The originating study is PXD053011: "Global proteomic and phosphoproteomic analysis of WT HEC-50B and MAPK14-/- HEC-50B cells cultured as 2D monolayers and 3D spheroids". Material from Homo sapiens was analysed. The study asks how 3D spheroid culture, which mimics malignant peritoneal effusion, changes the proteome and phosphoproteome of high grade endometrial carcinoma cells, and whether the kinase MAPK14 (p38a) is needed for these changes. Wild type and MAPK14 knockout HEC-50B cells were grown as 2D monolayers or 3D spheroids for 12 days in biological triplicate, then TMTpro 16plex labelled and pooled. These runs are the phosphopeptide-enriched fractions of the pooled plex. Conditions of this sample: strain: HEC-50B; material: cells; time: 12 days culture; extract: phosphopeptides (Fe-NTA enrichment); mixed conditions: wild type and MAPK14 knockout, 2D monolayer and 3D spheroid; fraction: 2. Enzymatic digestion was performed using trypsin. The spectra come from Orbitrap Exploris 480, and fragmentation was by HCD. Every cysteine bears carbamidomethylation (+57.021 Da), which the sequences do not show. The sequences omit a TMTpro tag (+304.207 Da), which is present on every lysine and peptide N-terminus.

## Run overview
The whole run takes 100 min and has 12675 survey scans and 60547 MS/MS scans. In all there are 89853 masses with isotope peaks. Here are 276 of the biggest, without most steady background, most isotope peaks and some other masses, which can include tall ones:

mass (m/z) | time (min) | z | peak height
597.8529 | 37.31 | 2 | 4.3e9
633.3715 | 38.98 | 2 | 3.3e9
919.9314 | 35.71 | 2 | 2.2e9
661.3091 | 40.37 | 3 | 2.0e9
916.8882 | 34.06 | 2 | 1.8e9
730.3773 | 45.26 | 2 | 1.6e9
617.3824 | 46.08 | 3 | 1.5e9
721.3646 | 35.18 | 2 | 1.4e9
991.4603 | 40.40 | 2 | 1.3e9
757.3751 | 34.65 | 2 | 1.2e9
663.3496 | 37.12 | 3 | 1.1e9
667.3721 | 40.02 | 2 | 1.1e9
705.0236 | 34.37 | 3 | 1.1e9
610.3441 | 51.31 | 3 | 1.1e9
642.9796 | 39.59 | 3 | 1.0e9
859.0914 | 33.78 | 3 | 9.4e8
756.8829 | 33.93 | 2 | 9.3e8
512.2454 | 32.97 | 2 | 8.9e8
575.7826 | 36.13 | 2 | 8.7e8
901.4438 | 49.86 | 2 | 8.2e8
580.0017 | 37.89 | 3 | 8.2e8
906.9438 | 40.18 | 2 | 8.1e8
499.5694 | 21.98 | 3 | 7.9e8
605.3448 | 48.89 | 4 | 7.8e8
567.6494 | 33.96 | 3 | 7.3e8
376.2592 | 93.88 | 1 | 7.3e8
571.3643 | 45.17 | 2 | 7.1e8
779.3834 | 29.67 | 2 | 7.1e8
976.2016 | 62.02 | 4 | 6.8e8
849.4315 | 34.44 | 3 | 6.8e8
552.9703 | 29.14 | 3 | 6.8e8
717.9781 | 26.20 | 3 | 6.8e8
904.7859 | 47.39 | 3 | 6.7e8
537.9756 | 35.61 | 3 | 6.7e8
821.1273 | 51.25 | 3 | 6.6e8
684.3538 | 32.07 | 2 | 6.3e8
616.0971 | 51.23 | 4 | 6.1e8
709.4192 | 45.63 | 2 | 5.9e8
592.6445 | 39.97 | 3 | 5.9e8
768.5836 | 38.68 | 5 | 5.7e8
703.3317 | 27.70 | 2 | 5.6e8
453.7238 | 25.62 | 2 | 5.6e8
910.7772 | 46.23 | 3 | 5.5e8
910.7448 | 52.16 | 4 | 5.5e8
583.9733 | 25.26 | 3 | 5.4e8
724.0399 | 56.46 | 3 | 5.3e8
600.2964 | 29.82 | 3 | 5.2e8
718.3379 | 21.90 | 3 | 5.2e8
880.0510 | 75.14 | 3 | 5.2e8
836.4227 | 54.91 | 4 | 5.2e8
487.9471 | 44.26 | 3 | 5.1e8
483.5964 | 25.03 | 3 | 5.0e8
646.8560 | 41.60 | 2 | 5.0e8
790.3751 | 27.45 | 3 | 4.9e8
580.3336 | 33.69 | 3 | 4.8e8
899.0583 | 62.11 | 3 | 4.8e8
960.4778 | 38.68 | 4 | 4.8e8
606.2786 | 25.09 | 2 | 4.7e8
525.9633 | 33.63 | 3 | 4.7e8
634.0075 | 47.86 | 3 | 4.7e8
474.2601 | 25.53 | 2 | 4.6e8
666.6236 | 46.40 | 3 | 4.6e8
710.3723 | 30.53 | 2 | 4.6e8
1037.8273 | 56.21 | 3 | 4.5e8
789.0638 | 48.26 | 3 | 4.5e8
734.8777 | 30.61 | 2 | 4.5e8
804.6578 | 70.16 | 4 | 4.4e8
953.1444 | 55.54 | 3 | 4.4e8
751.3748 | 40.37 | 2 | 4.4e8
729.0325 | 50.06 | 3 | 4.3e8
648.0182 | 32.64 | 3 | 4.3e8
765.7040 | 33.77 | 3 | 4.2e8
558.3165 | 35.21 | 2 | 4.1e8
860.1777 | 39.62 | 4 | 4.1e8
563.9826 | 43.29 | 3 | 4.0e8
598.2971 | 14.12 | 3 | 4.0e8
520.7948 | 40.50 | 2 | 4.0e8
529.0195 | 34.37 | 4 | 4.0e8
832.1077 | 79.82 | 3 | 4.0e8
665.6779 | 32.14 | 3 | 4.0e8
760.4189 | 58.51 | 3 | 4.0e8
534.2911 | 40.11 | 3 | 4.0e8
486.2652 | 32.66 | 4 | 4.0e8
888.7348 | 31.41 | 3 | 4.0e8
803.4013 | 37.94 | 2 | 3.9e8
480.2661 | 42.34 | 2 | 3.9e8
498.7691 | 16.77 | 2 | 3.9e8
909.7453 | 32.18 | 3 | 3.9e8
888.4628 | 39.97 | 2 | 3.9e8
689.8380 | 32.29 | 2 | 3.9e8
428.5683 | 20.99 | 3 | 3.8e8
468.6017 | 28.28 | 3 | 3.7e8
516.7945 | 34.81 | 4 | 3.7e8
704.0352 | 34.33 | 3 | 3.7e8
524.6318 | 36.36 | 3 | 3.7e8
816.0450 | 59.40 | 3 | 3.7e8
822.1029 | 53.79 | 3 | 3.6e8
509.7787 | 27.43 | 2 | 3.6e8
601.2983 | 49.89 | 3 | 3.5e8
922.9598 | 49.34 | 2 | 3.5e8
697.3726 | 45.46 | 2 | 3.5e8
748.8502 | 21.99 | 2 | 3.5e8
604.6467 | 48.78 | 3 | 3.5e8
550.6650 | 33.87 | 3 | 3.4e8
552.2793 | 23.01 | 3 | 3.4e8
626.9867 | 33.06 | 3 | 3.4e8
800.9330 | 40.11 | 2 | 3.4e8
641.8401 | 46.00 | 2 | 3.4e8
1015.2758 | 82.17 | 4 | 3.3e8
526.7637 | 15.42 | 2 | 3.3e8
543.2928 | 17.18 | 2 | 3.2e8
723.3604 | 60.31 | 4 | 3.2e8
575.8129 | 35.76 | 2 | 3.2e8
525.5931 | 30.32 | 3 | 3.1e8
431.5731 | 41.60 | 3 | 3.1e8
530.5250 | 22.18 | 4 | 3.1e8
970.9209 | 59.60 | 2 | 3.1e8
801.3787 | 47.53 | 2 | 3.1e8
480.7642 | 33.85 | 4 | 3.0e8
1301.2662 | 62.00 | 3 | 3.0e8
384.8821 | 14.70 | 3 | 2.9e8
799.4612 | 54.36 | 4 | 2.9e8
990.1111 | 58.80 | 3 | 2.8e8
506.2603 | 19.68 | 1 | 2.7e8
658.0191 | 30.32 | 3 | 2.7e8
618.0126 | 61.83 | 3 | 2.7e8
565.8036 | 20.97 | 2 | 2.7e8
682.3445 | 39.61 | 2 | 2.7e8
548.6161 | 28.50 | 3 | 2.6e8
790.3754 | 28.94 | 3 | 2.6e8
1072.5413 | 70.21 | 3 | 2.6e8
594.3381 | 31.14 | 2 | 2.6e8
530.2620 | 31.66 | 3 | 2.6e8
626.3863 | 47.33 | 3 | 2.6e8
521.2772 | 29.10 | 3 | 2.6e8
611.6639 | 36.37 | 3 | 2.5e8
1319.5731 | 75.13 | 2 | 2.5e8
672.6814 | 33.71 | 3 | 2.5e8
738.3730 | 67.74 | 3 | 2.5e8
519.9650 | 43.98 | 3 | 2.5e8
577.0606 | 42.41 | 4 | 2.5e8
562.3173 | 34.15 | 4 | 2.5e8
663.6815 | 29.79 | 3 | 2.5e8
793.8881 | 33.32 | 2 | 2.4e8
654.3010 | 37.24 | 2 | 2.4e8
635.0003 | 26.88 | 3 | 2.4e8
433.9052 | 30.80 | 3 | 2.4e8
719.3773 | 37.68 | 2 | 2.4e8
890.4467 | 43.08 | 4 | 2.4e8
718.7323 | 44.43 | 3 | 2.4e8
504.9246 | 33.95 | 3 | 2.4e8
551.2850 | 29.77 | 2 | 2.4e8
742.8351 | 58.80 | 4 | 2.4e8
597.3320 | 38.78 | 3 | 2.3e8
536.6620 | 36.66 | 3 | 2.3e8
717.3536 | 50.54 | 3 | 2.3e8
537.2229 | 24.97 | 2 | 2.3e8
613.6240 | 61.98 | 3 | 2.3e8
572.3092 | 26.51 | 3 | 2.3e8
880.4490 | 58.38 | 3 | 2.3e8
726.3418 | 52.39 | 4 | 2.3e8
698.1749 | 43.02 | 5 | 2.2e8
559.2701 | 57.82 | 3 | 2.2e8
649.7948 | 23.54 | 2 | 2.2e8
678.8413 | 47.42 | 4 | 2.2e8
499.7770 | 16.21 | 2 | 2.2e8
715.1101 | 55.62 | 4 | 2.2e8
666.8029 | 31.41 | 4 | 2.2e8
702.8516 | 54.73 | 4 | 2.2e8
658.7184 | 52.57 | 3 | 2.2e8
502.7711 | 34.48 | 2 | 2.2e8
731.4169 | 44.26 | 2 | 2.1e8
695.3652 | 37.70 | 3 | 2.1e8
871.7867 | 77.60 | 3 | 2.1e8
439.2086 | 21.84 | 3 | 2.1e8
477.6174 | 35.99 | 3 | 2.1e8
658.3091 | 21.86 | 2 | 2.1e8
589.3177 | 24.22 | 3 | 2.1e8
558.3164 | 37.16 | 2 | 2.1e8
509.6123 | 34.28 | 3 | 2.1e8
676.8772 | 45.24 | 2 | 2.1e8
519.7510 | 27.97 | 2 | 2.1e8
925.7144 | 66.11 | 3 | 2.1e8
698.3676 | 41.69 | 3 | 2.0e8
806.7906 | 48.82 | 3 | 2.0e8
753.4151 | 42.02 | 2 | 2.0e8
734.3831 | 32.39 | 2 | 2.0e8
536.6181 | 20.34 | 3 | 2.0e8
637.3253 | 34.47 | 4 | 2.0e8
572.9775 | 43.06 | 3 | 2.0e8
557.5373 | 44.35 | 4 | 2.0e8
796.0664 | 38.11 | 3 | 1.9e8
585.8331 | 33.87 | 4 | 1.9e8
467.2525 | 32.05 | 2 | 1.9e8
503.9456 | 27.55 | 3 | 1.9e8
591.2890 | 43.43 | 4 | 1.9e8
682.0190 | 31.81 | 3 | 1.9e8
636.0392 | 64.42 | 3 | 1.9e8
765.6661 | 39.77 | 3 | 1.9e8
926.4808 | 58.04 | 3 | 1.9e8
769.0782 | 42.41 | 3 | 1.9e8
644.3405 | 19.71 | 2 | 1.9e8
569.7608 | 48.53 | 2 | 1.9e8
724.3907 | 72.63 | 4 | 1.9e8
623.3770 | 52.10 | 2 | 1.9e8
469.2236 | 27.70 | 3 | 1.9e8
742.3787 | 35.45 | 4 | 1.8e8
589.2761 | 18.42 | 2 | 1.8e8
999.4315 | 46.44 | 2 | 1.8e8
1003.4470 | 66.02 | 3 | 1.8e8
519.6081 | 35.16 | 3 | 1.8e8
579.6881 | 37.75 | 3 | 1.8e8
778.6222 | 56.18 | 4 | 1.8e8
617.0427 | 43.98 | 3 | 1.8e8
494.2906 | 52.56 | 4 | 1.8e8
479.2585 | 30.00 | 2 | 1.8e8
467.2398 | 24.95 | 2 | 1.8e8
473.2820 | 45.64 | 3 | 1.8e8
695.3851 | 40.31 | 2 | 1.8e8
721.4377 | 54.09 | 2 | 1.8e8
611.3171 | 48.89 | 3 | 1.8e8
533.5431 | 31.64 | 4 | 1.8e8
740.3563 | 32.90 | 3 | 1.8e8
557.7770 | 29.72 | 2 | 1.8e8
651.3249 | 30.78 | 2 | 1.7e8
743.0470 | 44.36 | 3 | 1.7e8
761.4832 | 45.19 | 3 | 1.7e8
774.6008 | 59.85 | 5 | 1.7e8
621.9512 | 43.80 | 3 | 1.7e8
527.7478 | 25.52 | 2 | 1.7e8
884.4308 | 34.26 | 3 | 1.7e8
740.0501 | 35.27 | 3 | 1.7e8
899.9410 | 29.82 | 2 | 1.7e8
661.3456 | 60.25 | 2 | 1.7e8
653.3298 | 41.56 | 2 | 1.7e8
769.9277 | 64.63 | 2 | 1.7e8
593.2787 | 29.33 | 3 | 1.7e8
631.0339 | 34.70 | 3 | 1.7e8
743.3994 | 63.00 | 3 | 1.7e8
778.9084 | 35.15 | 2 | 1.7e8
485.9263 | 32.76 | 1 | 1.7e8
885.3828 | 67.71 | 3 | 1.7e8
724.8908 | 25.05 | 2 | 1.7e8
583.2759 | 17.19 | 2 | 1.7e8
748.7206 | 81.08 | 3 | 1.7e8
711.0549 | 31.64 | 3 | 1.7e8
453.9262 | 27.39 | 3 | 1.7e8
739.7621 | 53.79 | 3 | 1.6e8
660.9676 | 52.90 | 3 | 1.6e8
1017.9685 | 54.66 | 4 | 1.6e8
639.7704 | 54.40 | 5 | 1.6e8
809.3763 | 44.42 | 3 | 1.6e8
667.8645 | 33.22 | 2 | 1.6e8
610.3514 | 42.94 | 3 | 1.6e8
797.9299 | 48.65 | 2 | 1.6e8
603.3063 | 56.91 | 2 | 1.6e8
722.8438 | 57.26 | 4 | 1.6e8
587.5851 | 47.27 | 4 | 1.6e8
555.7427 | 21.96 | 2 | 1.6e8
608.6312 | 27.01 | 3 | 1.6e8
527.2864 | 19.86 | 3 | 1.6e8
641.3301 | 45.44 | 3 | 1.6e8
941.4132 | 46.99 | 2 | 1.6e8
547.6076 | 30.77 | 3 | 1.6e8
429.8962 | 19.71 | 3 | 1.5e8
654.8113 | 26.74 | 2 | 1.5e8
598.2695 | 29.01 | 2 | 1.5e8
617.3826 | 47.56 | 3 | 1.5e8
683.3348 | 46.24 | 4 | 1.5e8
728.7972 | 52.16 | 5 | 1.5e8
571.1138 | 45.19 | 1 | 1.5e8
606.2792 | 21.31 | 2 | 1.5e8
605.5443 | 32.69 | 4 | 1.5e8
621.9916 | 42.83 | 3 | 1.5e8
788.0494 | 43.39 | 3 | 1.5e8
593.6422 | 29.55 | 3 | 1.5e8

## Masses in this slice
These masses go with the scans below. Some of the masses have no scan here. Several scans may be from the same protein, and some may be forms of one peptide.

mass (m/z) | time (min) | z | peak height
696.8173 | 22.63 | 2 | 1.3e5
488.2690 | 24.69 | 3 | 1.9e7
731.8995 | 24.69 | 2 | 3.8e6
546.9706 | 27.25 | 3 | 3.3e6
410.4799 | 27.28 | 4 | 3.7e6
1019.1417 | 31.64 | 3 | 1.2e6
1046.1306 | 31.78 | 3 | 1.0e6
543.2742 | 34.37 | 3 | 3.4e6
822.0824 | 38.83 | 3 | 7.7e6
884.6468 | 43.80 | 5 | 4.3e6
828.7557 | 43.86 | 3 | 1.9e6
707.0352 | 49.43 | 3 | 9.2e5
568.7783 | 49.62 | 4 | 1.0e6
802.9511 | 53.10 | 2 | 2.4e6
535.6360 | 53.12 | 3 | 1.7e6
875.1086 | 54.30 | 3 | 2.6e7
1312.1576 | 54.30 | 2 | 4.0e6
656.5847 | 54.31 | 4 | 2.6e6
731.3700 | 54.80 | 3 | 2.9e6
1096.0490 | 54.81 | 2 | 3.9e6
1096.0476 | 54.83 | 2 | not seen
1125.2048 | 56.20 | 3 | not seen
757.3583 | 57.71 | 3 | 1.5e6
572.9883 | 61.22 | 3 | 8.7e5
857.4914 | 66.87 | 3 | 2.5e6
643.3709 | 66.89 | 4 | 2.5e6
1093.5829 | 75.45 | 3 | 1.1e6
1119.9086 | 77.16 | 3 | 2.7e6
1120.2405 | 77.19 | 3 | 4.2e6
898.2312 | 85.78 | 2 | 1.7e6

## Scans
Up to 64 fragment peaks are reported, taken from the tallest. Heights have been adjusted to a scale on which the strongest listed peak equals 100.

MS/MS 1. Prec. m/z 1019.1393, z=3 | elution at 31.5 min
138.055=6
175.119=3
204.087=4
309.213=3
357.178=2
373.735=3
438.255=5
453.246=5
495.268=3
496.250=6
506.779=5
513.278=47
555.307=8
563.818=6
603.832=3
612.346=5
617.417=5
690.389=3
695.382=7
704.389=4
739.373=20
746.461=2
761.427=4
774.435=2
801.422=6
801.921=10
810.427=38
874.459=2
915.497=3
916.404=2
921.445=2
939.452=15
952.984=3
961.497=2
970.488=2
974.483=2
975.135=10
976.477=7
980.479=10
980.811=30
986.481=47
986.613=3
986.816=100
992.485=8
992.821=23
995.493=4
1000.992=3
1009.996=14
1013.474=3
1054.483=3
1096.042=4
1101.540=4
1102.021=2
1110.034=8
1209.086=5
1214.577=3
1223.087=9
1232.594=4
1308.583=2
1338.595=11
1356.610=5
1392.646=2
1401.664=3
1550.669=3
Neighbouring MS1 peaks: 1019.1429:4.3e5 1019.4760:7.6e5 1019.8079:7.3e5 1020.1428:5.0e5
Peak identities: y1 = 175.119; y5 = 513.278; y7 = 739.373; y9 = 939.452; y10 = 1054.483; b2 = 617.417; b2^2+ = 309.213; b3 = 746.461; b3^2+ = 373.735; b4^2+ = 438.255; b7^2+ = 563.818; b8^2+ = 612.346; b10^2+ = 704.389; b12^2+ = 810.427; b14^2+ = 874.459; y5-18 = 495.268; y5-17 = 496.250; y9-18 = 921.445; y14-98 = 1338.595; y16-98 = 1550.669; y19-98^2+ = 916.404; b5-17 = 915.497; b6-17^2+ = 506.779; b7-17^2+ = 555.307; b8-17^2+ = 603.832; b10-18^2+ = 695.382; b12-18^2+ = 801.422; b12-17^2+ = 801.921; b17-98^2+ = 1009.996; b19-98^2+ = 1110.034; b21-98^2+ = 1223.087; p-98^3+ = 986.481; p-17^3+ = 1013.474; p-98^3+ iso1 = 986.816
Candidate peptides:
#1 RREEGPPPPSPDGASS[Phospho]DAEPEPPSGR: toss-up
#2 RREEGPPPPSPDGAS[Phospho]SDAEPEPPSGR: toss-up
From: Structural maintenance of chromosomes protein 4 (SMC4, Q9NTJ3)

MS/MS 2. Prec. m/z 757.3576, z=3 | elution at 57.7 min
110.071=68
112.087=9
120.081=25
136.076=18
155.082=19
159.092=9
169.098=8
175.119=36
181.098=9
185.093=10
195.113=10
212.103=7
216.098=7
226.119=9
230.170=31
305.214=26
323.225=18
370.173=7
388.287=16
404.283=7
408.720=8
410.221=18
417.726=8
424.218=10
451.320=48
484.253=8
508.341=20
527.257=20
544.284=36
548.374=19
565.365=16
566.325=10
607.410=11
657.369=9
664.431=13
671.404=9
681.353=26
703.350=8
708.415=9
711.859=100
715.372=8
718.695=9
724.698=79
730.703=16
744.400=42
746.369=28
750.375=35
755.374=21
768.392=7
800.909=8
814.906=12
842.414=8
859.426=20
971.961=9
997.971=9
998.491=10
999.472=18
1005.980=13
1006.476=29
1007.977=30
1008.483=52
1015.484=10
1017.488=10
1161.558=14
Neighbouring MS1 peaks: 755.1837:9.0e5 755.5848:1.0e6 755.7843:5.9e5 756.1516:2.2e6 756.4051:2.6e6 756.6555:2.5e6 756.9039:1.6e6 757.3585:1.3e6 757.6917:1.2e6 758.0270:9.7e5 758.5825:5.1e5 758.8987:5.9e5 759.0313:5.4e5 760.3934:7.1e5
Peak identities: y1 = 175.119; y5 = 544.284; y6 = 657.369; y7 = 744.400; y8 = 859.426; y12^2+ = 711.859; b3 = 566.325; b4 = 681.353; y5-17 = 527.257; y10-17 = 1161.558; y12-17^2+ = 703.350; y13-98^2+ = 746.369; b5-98 = 750.375; b12-98^2+ = 814.906; p-98^3+ = 724.698; internal PG = 155.082; internal SQ = 216.098; internal PGSQ = 370.173; immonium R-17 = 112.087; immonium F = 120.081; immonium Y = 136.076; tag ion = 305.214
Candidate peptides:
#1 GGFDS[Phospho]PFYRDSLPGSQR: near certain
From: Hamartin (TSC1, Q92574)

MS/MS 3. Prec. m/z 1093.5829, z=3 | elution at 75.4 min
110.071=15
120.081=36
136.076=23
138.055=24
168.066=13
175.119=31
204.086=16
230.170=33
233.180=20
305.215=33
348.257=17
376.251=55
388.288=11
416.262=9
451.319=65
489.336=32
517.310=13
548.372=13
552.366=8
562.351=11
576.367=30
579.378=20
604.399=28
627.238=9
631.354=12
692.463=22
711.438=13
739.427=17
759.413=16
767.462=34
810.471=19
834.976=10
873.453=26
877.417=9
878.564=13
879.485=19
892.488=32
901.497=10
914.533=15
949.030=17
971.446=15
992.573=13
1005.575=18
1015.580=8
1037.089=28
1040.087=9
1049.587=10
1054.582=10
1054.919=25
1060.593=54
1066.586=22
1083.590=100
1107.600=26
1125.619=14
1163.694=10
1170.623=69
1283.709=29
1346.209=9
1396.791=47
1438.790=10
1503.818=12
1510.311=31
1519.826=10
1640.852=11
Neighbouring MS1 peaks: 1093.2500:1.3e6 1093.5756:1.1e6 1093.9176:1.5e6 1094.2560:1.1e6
Peak identities: y1 = 175.119; y3 = 416.262; y4 = 517.310; y5 = 631.354; y6 = 759.413; y7 = 873.453; y9 = 1083.590; y10 = 1170.623; y11 = 1283.709; y12 = 1396.791; y14 = 1640.852; y15^2+ = 1037.089; b1 = 376.251; b2 = 489.336; b3 = 576.367; b4 = 739.427; b5 = 810.471; y21-98^2+ = 1346.209; b6-98 = 879.485; b7-98 = 992.573; b8-98 = 1107.600; b10-98^2+ = 834.976; b11-98^2+ = 892.488; b12-98^2+ = 949.030; b13-98^2+ = 1005.575; a1 = 348.257; a3 = 548.372; a4 = 711.438; p-98^3+ = 1060.593; internal KE = 562.351; immonium Y = 136.076; tag ion = 305.215
Candidate peptides:
#1 ALSYAS[Phospho]LDKEDLLSPINQNTLQR at M+1: near certain
From: Rapamycin-insensitive companion of mTOR (RICTOR, Q6R327)

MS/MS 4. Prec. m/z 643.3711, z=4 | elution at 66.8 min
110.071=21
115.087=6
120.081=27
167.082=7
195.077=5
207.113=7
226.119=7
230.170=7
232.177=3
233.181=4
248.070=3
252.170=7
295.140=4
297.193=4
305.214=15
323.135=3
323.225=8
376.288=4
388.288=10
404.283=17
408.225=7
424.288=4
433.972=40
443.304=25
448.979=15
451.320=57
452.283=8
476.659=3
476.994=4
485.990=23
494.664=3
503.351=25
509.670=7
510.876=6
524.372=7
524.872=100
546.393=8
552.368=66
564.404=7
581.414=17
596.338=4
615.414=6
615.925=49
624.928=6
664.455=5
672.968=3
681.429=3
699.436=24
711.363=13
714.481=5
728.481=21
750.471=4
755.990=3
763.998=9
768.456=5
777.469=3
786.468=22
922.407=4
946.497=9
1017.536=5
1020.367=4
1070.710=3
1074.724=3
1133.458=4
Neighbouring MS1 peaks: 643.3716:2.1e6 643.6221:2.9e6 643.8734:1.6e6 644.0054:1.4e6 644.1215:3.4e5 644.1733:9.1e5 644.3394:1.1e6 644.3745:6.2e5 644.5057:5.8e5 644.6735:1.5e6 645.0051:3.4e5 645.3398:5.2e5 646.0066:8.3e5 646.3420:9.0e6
Peak identities: y1 = 451.320; y2 = 552.368; y3 = 699.436; y4 = 786.468; y5 = 946.497; y6 = 1017.536; b1 = 404.283; b2 = 503.351; b4^2+ = 524.872; b5^2+ = 581.414; b8^2+ = 777.469; y3-18 = 681.429; y4-18 = 768.456; b6-98^2+ = 615.925; b7-98^2+ = 664.455; b8-98^2+ = 728.481; b9-98^2+ = 763.998; a1 = 376.288; internal PQ = 226.119; internal CS = 248.070; internal IK = 546.393; immonium F = 120.081; tag ion = 305.214
Candidate peptides:
#1 VVIKLS[Phospho]PQACSFTK: near certain
From: Zinc finger protein 318 (ZNF318, Q5VUA4)

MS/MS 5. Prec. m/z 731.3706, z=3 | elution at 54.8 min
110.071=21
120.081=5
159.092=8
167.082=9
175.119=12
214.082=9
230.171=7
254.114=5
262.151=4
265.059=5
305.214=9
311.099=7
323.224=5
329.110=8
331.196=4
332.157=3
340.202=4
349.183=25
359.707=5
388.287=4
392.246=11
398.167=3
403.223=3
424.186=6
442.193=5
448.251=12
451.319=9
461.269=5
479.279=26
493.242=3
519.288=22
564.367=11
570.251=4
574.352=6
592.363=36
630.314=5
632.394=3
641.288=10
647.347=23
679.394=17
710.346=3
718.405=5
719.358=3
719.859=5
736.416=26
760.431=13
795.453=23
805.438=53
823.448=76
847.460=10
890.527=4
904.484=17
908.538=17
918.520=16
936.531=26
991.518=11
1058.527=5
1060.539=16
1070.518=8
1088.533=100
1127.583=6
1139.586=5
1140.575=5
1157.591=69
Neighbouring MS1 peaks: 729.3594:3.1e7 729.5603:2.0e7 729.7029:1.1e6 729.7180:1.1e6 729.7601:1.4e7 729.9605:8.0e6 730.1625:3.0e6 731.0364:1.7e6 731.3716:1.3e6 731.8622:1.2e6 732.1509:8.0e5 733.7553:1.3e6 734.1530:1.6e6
Peak identities: y1 = 175.119; y2 = 262.151; y3 = 349.183; y4 = 448.251; y5 = 519.288; y6 = 647.347; y7 = 760.431; y8 = 847.460; y9 = 904.484; y10 = 991.518; b1 = 392.246; b2 = 479.279; b3 = 592.363; b4 = 679.394; b5 = 736.416; b6 = 823.448; b7 = 936.531; y3-17 = 332.157; y11-98 = 1060.539; y12-98 = 1157.591; b2-18 = 461.269; b3-18 = 574.352; b5-18 = 718.405; b6-18 = 805.438; b7-18 = 918.520; a3 = 564.367; a6 = 795.453; a7 = 908.538; internal PS[Phospho] = 265.059; tag ion = 305.214
Candidate peptides:
#1 SSISGSLPS[Phospho]SGSLQAVSSR at M+1: very likely
#2 SSISGSLPSS[Phospho]GSLQAVSSR at M+1: long shot
From: Rab11 family-interacting protein 5 (RAB11FIP5, Q9BXF6)

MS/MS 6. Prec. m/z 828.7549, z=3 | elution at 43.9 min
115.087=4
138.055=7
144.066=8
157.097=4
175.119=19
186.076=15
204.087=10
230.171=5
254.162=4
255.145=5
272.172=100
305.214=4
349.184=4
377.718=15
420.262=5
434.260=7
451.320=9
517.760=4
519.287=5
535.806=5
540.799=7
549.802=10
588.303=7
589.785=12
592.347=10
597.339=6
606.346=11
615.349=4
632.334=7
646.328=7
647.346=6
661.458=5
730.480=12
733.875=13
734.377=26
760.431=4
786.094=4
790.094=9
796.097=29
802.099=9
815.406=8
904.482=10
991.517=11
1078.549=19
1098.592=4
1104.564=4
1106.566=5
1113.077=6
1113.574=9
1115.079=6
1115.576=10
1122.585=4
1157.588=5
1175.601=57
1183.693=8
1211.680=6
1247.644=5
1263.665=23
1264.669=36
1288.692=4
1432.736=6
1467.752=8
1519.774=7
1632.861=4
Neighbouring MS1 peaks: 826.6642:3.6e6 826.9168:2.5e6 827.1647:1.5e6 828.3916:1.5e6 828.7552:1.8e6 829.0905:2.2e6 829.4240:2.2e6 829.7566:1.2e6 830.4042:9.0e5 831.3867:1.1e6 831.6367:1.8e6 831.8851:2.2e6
Peak identities: y1 = 175.119; y3 = 349.184; y5 = 519.287; y6 = 647.346; y7 = 760.431; y9 = 904.482; y10 = 991.517; y11 = 1078.549; y12 = 1175.601; y12^2+ = 588.303; y13 = 1288.692; y15 = 1432.736; y16 = 1519.774; y17 = 1632.861; y12-18 = 1157.588; b4-98^2+ = 377.718; b5-98^2+ = 434.260; b6-18^2+ = 517.760; b8-98 = 1098.592; b8-98^2+ = 549.802; b8-18^2+ = 589.785; b9-98 = 1211.680; b9-98^2+ = 606.346; b9-18^2+ = 646.328; p-98^3+ = 796.097; tag ion = 305.214
Candidate peptides:
#1 HRSS[Phospho]ISGSLPSSGSLQAVSSR: toss-up
#2 HRS[Phospho]SISGSLPSSGSLQAVSSR: toss-up
From: Rab11 family-interacting protein 5 (RAB11FIP5, Q9BXF6)

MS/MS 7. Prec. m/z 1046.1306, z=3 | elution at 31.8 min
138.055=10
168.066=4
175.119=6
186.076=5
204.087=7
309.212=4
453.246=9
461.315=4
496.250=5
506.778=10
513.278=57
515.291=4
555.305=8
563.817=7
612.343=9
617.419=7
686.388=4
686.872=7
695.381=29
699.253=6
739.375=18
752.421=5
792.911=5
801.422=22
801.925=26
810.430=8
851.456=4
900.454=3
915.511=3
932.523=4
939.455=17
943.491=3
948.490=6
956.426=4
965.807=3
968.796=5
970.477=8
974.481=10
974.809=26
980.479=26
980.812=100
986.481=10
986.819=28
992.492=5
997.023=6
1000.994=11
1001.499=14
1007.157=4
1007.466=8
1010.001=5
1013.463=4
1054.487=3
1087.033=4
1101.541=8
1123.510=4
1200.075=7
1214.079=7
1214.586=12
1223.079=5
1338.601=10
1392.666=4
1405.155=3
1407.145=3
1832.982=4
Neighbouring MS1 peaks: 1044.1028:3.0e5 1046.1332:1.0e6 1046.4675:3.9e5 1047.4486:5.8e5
Peak identities: y1 = 175.119; y5 = 513.278; y7 = 739.375; y9 = 939.455; y10 = 1054.487; b1 = 461.315; b2 = 617.419; b2^2+ = 309.212; b5 = 932.523; b6^2+ = 515.291; b7^2+ = 563.817; b8^2+ = 612.343; y5-17 = 496.250; y11-98 = 1123.510; y14-98 = 1338.601; b6-17^2+ = 506.778; b7-17^2+ = 555.305; b10-98^2+ = 695.381; b12-98^2+ = 801.422; b12-98^2+ iso1 = 801.925
Candidate peptides:
#1 RREEGPPPPS[Phospho]PDGASS[Phospho]DAEPEPPSGR at M+1: likely
#2 RREEGPPPPS[Phospho]PDGAS[Phospho]SDAEPEPPSGR at M+1: long shot
From: Structural maintenance of chromosomes protein 4 (SMC4, Q9NTJ3)

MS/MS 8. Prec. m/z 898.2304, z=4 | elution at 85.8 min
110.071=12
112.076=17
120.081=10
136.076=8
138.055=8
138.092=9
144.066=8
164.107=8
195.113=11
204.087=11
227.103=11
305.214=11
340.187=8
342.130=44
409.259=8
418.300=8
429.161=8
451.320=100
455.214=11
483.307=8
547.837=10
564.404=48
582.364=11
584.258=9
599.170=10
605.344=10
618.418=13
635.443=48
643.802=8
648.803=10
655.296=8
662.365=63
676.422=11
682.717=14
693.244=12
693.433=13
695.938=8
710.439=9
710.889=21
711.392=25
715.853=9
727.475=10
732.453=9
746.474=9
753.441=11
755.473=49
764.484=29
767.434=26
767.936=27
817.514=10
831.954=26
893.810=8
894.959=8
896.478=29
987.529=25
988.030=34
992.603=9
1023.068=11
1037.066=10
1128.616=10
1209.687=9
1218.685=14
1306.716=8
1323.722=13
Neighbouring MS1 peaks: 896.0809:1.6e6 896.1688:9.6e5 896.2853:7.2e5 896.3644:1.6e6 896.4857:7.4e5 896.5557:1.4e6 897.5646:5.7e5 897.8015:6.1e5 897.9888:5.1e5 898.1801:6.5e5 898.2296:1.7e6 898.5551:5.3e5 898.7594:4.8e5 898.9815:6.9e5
Peak identities: y1 = 451.320; y2 = 564.404; y3 = 635.443; y4 = 764.484; y6 = 992.603; y8 = 1218.685; b1 = 418.300; b3 = 618.418; b4 = 755.473; b6^2+ = 483.307; b7^2+ = 547.837; b8 = 1209.687; b8^2+ = 605.344; b9 = 1323.722; b9^2+ = 662.365; b10^2+ = 710.889; b11^2+ = 767.434; b12^2+ = 831.954; b13^2+ = 896.478; y4-18 = 746.474; b15-98^2+ = 987.529; b16-98^2+ = 1037.066; a4 = 727.475; internal PE = 227.103; internal PIE = 340.187; internal PED = 342.130; internal SPED = 429.161; internal PIED = 455.214; internal PEDLE = 584.258; internal PEDLEA = 655.296; immonium H = 110.071; tag ion = 305.214; b10^2+ iso1 = 711.392; b11^2+ iso1 = 767.936; b15-98^2+ iso1 = 988.030
Candidate peptides:
#1 ISLHPIEDNPIEEIS[Phospho]VLSPEDLEAIK at M+1: very likely
#2 ISLHPIEDNPIEEISVLS[Phospho]PEDLEAIK at M+1: long shot
From: Structural maintenance of chromosomes protein 4 (SMC4, Q9NTJ3)

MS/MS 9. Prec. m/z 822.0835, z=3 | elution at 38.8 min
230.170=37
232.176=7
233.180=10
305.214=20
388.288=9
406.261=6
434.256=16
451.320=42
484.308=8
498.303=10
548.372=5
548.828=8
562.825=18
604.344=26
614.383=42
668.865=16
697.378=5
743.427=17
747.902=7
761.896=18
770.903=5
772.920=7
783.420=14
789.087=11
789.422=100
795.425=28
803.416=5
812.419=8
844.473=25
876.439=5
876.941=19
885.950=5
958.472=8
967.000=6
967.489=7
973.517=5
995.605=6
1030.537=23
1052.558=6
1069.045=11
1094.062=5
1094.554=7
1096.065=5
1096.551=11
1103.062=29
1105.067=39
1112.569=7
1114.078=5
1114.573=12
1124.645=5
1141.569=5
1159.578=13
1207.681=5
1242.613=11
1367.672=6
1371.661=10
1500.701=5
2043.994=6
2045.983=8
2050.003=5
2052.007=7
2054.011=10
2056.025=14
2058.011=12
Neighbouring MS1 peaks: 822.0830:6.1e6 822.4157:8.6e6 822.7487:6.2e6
Peak identities: y1 = 451.320; y2 = 614.383; y3 = 743.427; y4 = 844.473; y5 = 973.517; y6 = 1030.537; y7 = 1159.578; b1 = 434.256; b3 = 995.605; b3^2+ = 498.303; b4 = 1124.645; b4^2+ = 562.825; y7-18 = 1141.569; y8-98 = 1242.613; y9-98 = 1371.661; y10-98 = 1500.701; y11-98^2+ = 967.000; b5-98 = 1207.681; b5-98^2+ = 604.344; b6-98^2+ = 668.865; b7-98^2+ = 697.378; b8-98^2+ = 761.896; b9-98^2+ = 812.419; b10-98^2+ = 876.941; b11-98^2+ = 958.472; a1 = 406.261; p-98^3+ = 789.422; tag ion = 305.214
Candidate peptides:
#1 EKEET[Phospho]EGETEYK: near certain
From: Corepressor interacting with RBPJ 1 (CIR1, Q86X95)

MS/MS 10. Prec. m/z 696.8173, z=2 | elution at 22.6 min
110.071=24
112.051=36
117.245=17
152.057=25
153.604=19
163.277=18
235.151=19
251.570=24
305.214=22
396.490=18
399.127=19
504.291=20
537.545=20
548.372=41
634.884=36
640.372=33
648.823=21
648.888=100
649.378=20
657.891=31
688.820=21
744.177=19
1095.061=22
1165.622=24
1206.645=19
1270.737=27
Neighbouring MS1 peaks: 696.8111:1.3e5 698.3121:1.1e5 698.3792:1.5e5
Peak identities: nothing assigned
Candidate peptides: none found

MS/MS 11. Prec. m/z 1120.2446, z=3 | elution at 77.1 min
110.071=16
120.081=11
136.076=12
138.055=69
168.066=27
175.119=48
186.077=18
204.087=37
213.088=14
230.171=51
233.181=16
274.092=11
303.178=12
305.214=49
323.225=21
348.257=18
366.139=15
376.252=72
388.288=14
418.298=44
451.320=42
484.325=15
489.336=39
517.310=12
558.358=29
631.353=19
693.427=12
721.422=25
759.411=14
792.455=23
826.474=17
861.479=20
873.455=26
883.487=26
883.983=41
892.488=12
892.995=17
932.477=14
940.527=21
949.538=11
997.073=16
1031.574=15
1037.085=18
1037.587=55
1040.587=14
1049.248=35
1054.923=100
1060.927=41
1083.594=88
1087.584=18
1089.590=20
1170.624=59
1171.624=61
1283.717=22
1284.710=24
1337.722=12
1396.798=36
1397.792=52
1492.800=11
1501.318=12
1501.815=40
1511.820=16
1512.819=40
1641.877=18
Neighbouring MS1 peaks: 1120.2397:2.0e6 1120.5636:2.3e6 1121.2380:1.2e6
Peak identities: y1 = 175.119; y2 = 303.178; y4 = 517.310; y5 = 631.353; y6 = 759.411; y7 = 873.455; y9 = 1083.594; y10 = 1170.624; y11 = 1283.717; y12 = 1396.798; y13 = 1511.820; y15^2+ = 1037.085; b1 = 376.252; b2 = 489.336; b3-98 = 558.358; b4-98 = 721.422; b5-98 = 792.455; b11-98^2+ = 932.477; a1 = 348.257; immonium Y = 136.076; tag ion = 305.214; y15^2+ iso1 = 1037.587; y10 iso1 = 1171.624; y11 iso1 = 1284.710; y12 iso1 = 1397.792; y13 iso1 = 1512.819
Candidate peptides:
#1 ALS[Phospho]YAS[Phospho]LDKEDLLSPINQNTLQR at M+1: near certain
From: Rapamycin-insensitive companion of mTOR (RICTOR, Q6R327)

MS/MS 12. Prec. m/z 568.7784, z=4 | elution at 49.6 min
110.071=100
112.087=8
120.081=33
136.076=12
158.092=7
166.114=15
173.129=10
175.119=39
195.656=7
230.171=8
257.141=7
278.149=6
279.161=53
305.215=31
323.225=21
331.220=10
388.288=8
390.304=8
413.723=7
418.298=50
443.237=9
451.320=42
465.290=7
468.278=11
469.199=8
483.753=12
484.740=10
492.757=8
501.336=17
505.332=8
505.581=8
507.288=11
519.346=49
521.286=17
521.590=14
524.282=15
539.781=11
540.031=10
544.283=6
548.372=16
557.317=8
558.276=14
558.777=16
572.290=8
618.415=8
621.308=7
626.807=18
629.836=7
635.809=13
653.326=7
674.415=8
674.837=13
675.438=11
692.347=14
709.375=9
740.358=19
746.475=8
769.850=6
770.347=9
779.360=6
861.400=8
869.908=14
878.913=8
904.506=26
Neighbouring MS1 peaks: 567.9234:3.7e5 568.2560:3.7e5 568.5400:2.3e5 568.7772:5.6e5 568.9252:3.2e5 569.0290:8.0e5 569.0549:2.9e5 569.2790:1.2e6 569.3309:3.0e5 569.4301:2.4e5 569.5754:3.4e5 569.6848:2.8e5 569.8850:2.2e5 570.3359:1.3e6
Peak identities: y1 = 175.119; y2 = 331.220; y2^2+ = 166.114; y4 = 557.317; y4^2+ = 279.161; b1 = 418.298; b2 = 519.346; b3 = 618.415; b4 = 675.438; b6 = 904.506; b7^2+ = 521.286; b9^2+ = 674.837; y1-17 = 158.092; y3-17 = 443.237; y10-98^2+ = 635.809; y15-98^2+ = 878.913; b2-18 = 501.336; a1 = 390.304; p-98^4+ = 544.283; immonium H = 110.071; immonium R-17 = 112.087; immonium F = 120.081; tag ion = 305.215
Candidate peptides:
#1 ITVGNDHFCVST[Phospho]PERR: likely
#2 ITVGNDHFCVS[Phospho]TPERR: long shot
From: Zinc finger protein 318 (ZNF318, Q5VUA4)

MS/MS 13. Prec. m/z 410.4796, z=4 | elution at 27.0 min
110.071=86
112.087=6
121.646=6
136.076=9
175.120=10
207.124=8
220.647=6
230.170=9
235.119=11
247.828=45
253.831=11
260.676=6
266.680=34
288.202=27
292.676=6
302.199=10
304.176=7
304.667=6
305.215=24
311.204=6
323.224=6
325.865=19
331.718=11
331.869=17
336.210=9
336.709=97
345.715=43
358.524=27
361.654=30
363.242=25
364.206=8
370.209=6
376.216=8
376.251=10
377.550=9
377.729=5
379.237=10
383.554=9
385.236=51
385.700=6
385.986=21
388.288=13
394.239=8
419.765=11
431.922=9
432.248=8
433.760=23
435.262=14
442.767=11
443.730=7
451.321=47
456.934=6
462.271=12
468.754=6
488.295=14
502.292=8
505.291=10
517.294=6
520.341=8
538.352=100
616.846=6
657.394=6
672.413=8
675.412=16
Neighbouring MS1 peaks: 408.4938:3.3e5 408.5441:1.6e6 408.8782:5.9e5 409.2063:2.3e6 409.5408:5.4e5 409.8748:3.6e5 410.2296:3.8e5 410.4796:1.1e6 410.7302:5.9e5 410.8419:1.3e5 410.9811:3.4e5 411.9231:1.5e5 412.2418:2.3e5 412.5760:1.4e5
Peak identities: y1 = 451.321; y2 = 538.352; y3 = 675.412; y5^2+ = 435.262; b1 = 376.251; b2^2+ = 266.680; b3^2+ = 302.199; b4^2+ = 385.700; y2-18 = 520.341; y2-18^2+ = 260.676; y3-18 = 657.394; y4-18^2+ = 377.729; y7-98^2+ = 505.291; b4-98 = 672.413; b4-98^2+ = 336.709; b5-98^2+ = 385.236; b6-98^2+ = 433.760; b7-98^2+ = 502.292; p-98^4+ = 385.986; internal PH-28 = 207.124; internal PH = 235.119; immonium H = 110.071; immonium R-17 = 112.087; tag ion = 305.215
Candidate peptides:
#1 ARAS[Phospho]PPHSK: near certain
From: Fibrosin-1-like protein (FBRSL1, Q9HCM7)

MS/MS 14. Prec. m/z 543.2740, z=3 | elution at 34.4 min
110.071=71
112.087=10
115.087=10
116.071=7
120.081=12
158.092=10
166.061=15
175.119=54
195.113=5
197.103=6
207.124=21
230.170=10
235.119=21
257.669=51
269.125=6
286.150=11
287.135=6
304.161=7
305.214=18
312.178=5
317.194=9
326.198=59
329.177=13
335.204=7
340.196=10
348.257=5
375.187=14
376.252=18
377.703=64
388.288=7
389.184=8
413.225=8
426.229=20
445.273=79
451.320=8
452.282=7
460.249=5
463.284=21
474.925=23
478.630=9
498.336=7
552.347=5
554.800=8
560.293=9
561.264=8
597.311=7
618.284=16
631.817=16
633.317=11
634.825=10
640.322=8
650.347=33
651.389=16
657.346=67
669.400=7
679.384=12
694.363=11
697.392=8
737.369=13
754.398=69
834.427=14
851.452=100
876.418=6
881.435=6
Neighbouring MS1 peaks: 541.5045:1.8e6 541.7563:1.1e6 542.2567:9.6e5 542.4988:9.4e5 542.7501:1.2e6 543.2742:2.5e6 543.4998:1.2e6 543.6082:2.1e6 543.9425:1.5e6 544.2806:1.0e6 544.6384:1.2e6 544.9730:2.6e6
Peak identities: y1 = 175.119; y2 = 312.178; y3 = 413.225; y4 = 560.293; y5 = 657.346; y5^2+ = 329.177; y6 = 754.398; y6^2+ = 377.703; y7 = 851.452; y7^2+ = 426.229; b1 = 376.252; b4^2+ = 389.184; y1-17 = 158.092; y5-17 = 640.322; y6-17 = 737.369; y7-17 = 834.427; b2-98 = 445.273; b4-98 = 679.384; b4-98^2+ = 340.196; a1 = 348.257; internal PP = 195.113; internal PH-28 = 207.124; internal PH = 235.119; immonium H = 110.071; immonium R-17 = 112.087; immonium F = 120.081; tag ion = 305.214
Candidate peptides:
#1 AS[Phospho]PHPPPFTHR: near certain
From: Cytoplasmic polyadenylation element-binding protein 4 (CPEB4, Q17RY0)

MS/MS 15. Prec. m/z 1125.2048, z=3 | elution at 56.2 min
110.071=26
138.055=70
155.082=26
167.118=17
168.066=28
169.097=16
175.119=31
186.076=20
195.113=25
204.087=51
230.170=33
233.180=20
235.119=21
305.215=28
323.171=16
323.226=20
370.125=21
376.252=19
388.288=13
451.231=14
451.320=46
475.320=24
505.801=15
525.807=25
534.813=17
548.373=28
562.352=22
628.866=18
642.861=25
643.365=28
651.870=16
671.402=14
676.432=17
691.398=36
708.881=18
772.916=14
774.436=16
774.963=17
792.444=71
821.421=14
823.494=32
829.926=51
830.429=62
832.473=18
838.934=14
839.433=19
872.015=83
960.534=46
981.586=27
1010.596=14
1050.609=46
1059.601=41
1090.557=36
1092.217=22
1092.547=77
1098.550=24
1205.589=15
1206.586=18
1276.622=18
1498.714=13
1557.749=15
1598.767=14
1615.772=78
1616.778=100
Peak identities: y1 = 175.119; y7 = 832.473; y9 = 1090.557; y10 = 1205.589; y11 = 1276.622; y14 = 1615.772; b3 = 981.586; b4-98 = 1050.609; b4-98^2+ = 525.807; b6-98^2+ = 642.861; b9-98^2+ = 829.926; b14-98^2+ = 1092.547; immonium H = 110.071; tag ion = 305.215; b6-98^2+ iso1 = 643.365; b9-98^2+ iso1 = 830.429; y10 iso1 = 1206.586; y14 iso1 = 1616.778
Candidate peptides:
#1 EKDS[Phospho]PHMQDPNQADEEAMTQIIR at M+2: very likely
From: Nuclear transcription factor Y subunit alpha (NFYA, P23511)

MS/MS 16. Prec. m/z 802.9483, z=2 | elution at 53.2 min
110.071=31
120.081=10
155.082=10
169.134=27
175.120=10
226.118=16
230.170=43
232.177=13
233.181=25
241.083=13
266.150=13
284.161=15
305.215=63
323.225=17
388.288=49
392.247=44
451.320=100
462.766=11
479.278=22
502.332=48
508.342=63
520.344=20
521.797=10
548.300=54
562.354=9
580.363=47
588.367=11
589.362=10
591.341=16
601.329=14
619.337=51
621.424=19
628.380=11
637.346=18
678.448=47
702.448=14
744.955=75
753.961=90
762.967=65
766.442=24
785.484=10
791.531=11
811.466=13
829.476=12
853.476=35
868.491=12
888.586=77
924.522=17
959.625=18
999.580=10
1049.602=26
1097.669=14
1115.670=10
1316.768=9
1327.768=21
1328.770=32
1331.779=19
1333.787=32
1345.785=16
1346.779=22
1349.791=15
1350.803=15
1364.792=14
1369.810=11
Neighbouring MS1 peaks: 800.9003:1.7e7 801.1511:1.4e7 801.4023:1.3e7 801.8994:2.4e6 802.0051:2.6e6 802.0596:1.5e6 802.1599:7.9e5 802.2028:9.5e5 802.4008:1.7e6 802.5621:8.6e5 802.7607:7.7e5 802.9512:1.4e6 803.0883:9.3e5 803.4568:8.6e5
Peak identities: y1 = 451.320; y2 = 508.342; y3 = 621.424; y4 = 678.448; y5 = 791.531; y6 = 888.586; y7 = 959.625; b1 = 392.247; b2 = 479.278; y9-98 = 1115.670; b3-98 = 548.300; b4-98 = 619.337; b6-98 = 829.476; b8-98 = 999.580; p-98^2+ = 753.961; tag ion = 305.215
Candidate peptides:
#1 SSS[Phospho]APLGLGK: near certain
From: Fibrosin-1-like protein (FBRSL1, Q9HCM7)

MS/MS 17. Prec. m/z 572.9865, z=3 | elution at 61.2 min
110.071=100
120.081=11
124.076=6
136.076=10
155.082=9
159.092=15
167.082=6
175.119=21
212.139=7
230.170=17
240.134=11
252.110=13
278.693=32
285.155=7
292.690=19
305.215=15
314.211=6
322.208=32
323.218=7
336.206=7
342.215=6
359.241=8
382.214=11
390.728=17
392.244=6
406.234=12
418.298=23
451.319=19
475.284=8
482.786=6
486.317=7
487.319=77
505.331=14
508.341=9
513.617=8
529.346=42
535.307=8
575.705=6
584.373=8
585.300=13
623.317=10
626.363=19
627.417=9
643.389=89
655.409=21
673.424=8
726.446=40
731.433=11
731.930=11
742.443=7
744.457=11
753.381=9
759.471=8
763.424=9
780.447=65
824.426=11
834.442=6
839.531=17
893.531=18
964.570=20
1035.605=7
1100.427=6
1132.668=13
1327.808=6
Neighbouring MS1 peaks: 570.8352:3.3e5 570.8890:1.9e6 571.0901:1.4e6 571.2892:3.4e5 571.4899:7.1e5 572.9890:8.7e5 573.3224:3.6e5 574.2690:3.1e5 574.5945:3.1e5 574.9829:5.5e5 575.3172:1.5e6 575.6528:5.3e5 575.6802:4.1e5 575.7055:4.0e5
Peak identities: y1 = 175.119; y3 = 359.241; y5 = 529.346; y6 = 643.389; y7 = 780.447; y7^2+ = 390.728; y8 = 893.531; y9 = 964.570; y9^2+ = 482.786; y10 = 1035.605; y11 = 1132.668; b1 = 418.298; b2 = 585.300; b4 = 753.381; b5 = 824.426; b9^2+ = 623.317; y3-17 = 342.215; y6-17 = 626.363; y7-17 = 763.424; y7-17^2+ = 382.214; b2-98 = 487.319; b3-98 = 584.373; b4-98 = 655.409; b5-98 = 726.446; b6-98 = 839.531; internal PAA = 240.134; internal HN = 252.110; internal NGL = 285.155; immonium H = 110.071; tag ion = 305.215
Candidate peptides:
#1 LS[Phospho]PAALHNGLLAR: near certain
From: Fibrosin-1-like protein (FBRSL1, Q9HCM7)

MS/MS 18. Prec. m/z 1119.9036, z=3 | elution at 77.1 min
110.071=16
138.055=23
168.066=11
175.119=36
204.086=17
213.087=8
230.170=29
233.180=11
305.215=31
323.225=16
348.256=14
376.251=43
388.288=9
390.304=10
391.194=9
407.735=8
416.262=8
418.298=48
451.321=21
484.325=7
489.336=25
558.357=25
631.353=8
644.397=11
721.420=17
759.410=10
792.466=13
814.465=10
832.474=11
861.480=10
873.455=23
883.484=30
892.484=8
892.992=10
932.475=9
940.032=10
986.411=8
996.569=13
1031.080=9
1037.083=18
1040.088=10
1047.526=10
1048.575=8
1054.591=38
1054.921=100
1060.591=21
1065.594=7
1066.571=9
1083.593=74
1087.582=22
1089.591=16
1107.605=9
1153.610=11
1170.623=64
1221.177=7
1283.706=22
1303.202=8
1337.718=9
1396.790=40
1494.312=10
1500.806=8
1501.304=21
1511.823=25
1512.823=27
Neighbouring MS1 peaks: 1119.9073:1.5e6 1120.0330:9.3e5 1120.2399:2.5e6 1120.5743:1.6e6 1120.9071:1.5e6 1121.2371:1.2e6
Peak identities: y1 = 175.119; y3 = 416.262; y5 = 631.353; y6 = 759.410; y7 = 873.455; y9 = 1083.593; y10 = 1170.623; y11 = 1283.706; y12 = 1396.790; y13 = 1511.823; y15^2+ = 1037.083; b1 = 376.251; b2 = 489.336; y9-17 = 1066.571; y19-98^2+ = 1221.177; b3-98 = 558.357; b4-98 = 721.420; b5-98 = 792.466; b11-98^2+ = 932.475; a1 = 348.256; tag ion = 305.215; y13 iso1 = 1512.823
Candidate peptides:
#1 ALS[Phospho]YAS[Phospho]LDKEDLLSPINQNTLQR: near certain
From: Rapamycin-insensitive companion of mTOR (RICTOR, Q6R327)

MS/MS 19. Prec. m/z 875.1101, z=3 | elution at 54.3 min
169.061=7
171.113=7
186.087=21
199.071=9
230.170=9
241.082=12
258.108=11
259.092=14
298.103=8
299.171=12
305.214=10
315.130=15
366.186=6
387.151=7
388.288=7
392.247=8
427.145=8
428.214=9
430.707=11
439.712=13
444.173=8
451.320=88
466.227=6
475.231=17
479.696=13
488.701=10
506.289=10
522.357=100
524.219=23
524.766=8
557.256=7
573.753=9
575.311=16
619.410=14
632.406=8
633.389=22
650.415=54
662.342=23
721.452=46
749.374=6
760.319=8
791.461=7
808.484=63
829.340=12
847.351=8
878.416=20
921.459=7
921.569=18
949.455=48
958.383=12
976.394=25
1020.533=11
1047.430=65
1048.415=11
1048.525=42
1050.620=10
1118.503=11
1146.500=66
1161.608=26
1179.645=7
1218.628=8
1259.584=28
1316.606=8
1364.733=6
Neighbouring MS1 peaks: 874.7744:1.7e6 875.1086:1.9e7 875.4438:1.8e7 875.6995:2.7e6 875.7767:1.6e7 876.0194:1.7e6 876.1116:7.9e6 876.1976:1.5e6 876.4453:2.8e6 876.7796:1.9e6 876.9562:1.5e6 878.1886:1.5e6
Peak identities: y1 = 451.320; y2 = 522.357; y3 = 650.415; y4 = 721.452; y5 = 808.484; y6 = 921.569; y7 = 1050.620; y8 = 1179.645; y10 = 1364.733; b1 = 392.247; b2 = 506.289; b4 = 760.319; b5 = 847.351; b6 = 976.394; b7 = 1047.430; b8 = 1146.500; b9 = 1259.584; b10 = 1316.606; y3-18 = 632.406; y3-17 = 633.389; y5-17 = 791.461; b3-98 = 575.311; b4-98 = 662.342; b5-98 = 749.374; b5-18 = 829.340; b6-98 = 878.416; b6-18 = 958.383; b7-98 = 949.455; b8-98 = 1048.525; b9-98 = 1161.608; b10-98 = 1218.628; a8 = 1118.503; internal AV = 171.113; internal GQ = 186.087; internal EE-18 = 241.082; internal QE = 258.108; internal EE = 259.092; internal LGQ = 299.171; internal GQE = 315.130; internal QEE = 387.151; internal LGQE = 428.214; internal GQEE = 444.173; tag ion = 305.214
Candidate peptides:
#1 SNS[Phospho]SSEAVLGQEELSAQAK: very likely
From: Rab11 family-interacting protein 5 (RAB11FIP5, Q9BXF6)

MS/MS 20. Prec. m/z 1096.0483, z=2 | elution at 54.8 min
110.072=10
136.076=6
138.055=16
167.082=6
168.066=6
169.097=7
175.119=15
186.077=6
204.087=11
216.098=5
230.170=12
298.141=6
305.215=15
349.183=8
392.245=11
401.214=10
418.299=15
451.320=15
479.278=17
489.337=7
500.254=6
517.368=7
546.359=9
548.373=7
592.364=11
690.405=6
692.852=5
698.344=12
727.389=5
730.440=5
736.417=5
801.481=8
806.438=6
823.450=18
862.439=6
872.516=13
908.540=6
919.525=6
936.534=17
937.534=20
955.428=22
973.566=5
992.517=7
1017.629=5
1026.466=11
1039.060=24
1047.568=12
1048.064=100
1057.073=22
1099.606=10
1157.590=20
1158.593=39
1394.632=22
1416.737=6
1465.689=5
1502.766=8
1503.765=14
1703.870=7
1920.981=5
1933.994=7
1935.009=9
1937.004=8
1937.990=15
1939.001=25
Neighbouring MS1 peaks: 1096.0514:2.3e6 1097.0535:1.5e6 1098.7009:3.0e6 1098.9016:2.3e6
Peak identities: y1 = 175.119; y3 = 349.183; b1 = 392.245; b2 = 479.278; b3 = 592.364; b5 = 736.417; b6 = 823.450; b7 = 936.534; y12-98 = 1157.590; a7 = 908.540; tag ion = 305.215
Candidate peptides:
#1 SSISGSLPS[Phospho]SGSLQAVSSR: long shot
#2 SSISGSLPSS[Phospho]GSLQAVSSR: long shot
#3 SSISGSLPSSGS[Phospho]LQAVSSR: long shot
From: Rab11 family-interacting protein 5 (RAB11FIP5, Q9BXF6)

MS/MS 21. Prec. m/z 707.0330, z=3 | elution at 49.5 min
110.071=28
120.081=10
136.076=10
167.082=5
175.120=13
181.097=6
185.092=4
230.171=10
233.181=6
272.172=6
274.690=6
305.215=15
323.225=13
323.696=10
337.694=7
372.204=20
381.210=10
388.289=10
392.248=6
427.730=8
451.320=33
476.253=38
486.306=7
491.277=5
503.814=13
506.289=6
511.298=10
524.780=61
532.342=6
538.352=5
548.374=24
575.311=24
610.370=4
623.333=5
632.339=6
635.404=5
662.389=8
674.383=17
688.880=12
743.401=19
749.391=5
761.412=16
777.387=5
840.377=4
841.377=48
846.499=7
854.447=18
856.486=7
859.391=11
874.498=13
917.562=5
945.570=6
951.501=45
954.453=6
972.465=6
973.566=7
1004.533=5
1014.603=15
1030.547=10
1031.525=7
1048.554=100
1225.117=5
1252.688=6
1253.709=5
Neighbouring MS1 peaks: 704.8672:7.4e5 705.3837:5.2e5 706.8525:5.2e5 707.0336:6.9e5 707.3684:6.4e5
Peak identities: y1 = 175.120; y2 = 272.172; y4 = 486.306; y8 = 854.447; y8^2+ = 427.730; y9 = 951.501; y9^2+ = 476.253; y10 = 1048.554; y10^2+ = 524.780; y13^2+ = 674.383; b1 = 392.248; b2 = 506.289; b5 = 859.391; b6 = 972.465; y10-18 = 1030.547; y10-17 = 1031.525; b3-98 = 575.311; b5-98 = 761.412; b5-18 = 841.377; b6-98 = 874.498; b6-18 = 954.453; b7-98 = 973.566; immonium H = 110.071; tag ion = 305.215
Candidate peptides:
#1 SNS[Phospho]VSLVPPGSSHTLPR: near certain
From: Rapamycin-insensitive companion of mTOR (RICTOR, Q6R327)

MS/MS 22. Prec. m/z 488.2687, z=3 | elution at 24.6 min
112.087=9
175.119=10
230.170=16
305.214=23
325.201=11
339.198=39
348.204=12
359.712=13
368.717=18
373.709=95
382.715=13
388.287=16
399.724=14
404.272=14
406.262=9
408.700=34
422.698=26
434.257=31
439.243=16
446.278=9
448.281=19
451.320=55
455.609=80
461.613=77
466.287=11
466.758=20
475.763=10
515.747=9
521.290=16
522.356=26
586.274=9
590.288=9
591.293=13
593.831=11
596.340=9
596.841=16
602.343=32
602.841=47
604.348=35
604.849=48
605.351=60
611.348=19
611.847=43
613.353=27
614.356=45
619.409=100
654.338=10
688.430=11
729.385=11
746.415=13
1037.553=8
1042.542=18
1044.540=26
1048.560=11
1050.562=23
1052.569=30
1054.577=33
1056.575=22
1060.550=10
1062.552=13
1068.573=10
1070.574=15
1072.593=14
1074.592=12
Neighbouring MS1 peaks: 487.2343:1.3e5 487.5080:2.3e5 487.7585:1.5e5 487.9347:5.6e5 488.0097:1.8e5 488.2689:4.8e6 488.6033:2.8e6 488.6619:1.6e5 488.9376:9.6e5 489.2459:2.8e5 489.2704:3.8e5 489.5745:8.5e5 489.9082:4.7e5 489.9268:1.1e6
Peak identities: y1 = 451.320; y2 = 522.356; y3 = 619.409; b1 = 434.257; b2 = 521.290; b3^2+ = 339.198; b4^2+ = 422.698; y4-98 = 688.430; y6-98^2+ = 466.287; b4-98 = 746.415; b4-98^2+ = 373.709; a1 = 406.262; p-98^3+ = 455.609; immonium R-17 = 112.087; tag ion = 305.214
Candidate peptides:
#1 ESRS[Phospho]PAK: near certain
From: Fibrosin-1-like protein (FBRSL1, Q9HCM7)

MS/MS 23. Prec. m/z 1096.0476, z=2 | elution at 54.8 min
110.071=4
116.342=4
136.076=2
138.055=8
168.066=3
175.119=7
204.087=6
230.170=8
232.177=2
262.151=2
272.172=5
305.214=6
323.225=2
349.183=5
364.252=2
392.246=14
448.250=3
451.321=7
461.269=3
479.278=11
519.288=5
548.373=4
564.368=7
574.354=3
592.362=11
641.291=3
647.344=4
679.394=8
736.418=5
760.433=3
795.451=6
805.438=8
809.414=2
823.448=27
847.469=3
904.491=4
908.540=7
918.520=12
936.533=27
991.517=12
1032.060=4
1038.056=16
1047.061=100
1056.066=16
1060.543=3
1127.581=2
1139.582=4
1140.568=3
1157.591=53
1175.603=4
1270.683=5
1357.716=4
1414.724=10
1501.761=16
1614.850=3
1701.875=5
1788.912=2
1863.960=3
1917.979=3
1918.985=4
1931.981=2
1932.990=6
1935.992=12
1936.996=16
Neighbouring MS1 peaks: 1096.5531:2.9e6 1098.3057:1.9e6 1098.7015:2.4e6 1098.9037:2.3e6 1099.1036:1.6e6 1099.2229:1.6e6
Peak identities: y1 = 175.119; y2 = 262.151; y3 = 349.183; y4 = 448.250; y5 = 519.288; y6 = 647.344; y7 = 760.433; y8 = 847.469; y9 = 904.491; y10 = 991.517; b1 = 392.246; b2 = 479.278; b3 = 592.362; b4 = 679.394; b5 = 736.418; b6 = 823.448; b7 = 936.533; y11-98 = 1060.543; y12-98 = 1157.591; y13-98 = 1270.683; y14-98 = 1357.716; y15-98 = 1414.724; y16-98 = 1501.761; y17-98 = 1614.850; y18-98 = 1701.875; b2-18 = 461.269; b3-18 = 574.354; b6-18 = 805.438; b7-18 = 918.520; a1 = 364.252; a3 = 564.368; a6 = 795.451; a7 = 908.540; p-98^2+ = 1047.061; tag ion = 305.214
Candidate peptides:
#1 SSISGSLPS[Phospho]SGSLQAVSSR: very likely
From: Rab11 family-interacting protein 5 (RAB11FIP5, Q9BXF6)

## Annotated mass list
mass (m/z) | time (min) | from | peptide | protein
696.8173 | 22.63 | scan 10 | unassigned | -
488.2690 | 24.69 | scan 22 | ESRS[Phospho]PAK | FBRSL1
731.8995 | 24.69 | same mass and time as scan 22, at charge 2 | ESRS[Phospho]PAK | FBRSL1
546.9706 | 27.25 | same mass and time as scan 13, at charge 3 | ARAS[Phospho]PPHSK | FBRSL1
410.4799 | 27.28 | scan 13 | ARAS[Phospho]PPHSK | FBRSL1
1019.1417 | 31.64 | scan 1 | RREEGPPPPSPDGASS[Phospho]DAEPEPPSGR (site uncertain) | SMC4
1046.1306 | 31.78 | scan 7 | RREEGPPPPS[Phospho]PDGASS[Phospho]DAEPEPPSGR at M+1 (site uncertain) | SMC4
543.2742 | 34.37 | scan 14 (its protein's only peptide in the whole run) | AS[Phospho]PHPPPFTHR | CPEB4 (rests on one peptide)
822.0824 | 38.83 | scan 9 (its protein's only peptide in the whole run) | EKEET[Phospho]EGETEYK | CIR1 (rests on one peptide)
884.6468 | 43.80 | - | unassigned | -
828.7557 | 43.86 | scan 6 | HRSS[Phospho]ISGSLPSSGSLQAVSSR (site uncertain) | RAB11FIP5
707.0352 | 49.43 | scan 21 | SNS[Phospho]VSLVPPGSSHTLPR | RICTOR
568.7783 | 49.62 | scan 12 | ITVGNDHFCVST[Phospho]PERR (site uncertain) | ZNF318
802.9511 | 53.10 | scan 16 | SSS[Phospho]APLGLGK | FBRSL1
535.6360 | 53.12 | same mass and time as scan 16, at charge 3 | SSS[Phospho]APLGLGK | FBRSL1
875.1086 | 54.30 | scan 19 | SNS[Phospho]SSEAVLGQEELSAQAK | RAB11FIP5
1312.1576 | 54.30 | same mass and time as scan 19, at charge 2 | SNS[Phospho]SSEAVLGQEELSAQAK | RAB11FIP5
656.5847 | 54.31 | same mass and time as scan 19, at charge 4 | SNS[Phospho]SSEAVLGQEELSAQAK | RAB11FIP5
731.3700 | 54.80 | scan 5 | SSISGSLPS[Phospho]SGSLQAVSSR at M+1 (site uncertain) | RAB11FIP5
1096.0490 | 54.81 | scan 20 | SSISGSLPS[Phospho]SGSLQAVSSR (site uncertain) | RAB11FIP5
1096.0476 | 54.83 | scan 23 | SSISGSLPS[Phospho]SGSLQAVSSR | RAB11FIP5
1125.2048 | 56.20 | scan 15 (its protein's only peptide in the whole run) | EKDS[Phospho]PHMQDPNQADEEAMTQIIR at M+2 | NFYA (rests on one peptide)
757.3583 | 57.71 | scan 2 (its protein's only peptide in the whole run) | GGFDS[Phospho]PFYRDSLPGSQR | TSC1 (rests on one peptide)
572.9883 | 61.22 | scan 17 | LS[Phospho]PAALHNGLLAR | FBRSL1
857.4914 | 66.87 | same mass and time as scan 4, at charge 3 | VVIKLS[Phospho]PQACSFTK | ZNF318
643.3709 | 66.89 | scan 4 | VVIKLS[Phospho]PQACSFTK | ZNF318
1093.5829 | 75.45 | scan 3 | ALSYAS[Phospho]LDKEDLLSPINQNTLQR at M+1 | RICTOR
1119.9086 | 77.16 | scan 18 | ALS[Phospho]YAS[Phospho]LDKEDLLSPINQNTLQR | RICTOR
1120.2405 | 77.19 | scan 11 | ALS[Phospho]YAS[Phospho]LDKEDLLSPINQNTLQR at M+1 | RICTOR
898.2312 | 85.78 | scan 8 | ISLHPIEDNPIEEIS[Phospho]VLSPEDLEAIK at M+1 (site uncertain) | SMC4

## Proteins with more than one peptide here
- Scans 1, 7 and 8: 2 peptides of Structural maintenance of chromosomes protein 4 (SMC4, Q9NTJ3). These scans cover residues 13-38 and 1042-1067 of its 1288 residues.
- Scans 3, 11, 18 and 21: 2 peptides of Rapamycin-insensitive companion of mTOR (RICTOR, Q6R327). These scans cover residues 1282-1298 and 1383-1405 of its 1708 residues.
- Scans 4 and 12: 2 peptides of Zinc finger protein 318 (ZNF318, Q5VUA4). These scans cover residues 150-165 and 1851-1864 of its 2279 residues.
- Scans 5, 6, 19, 20 and 23: 3 peptides of Rab11 family-interacting protein 5 (RAB11FIP5, Q9BXF6). These scans cover residues 354-374 and 393-411 of its 653 residues.
- Scans 13, 16, 17 and 22: 4 peptides of Fibrosin-1-like protein (FBRSL1, Q9HCM7). These scans cover residues 338-347, 827-833, 841-849 and 976-988 of its 1045 residues.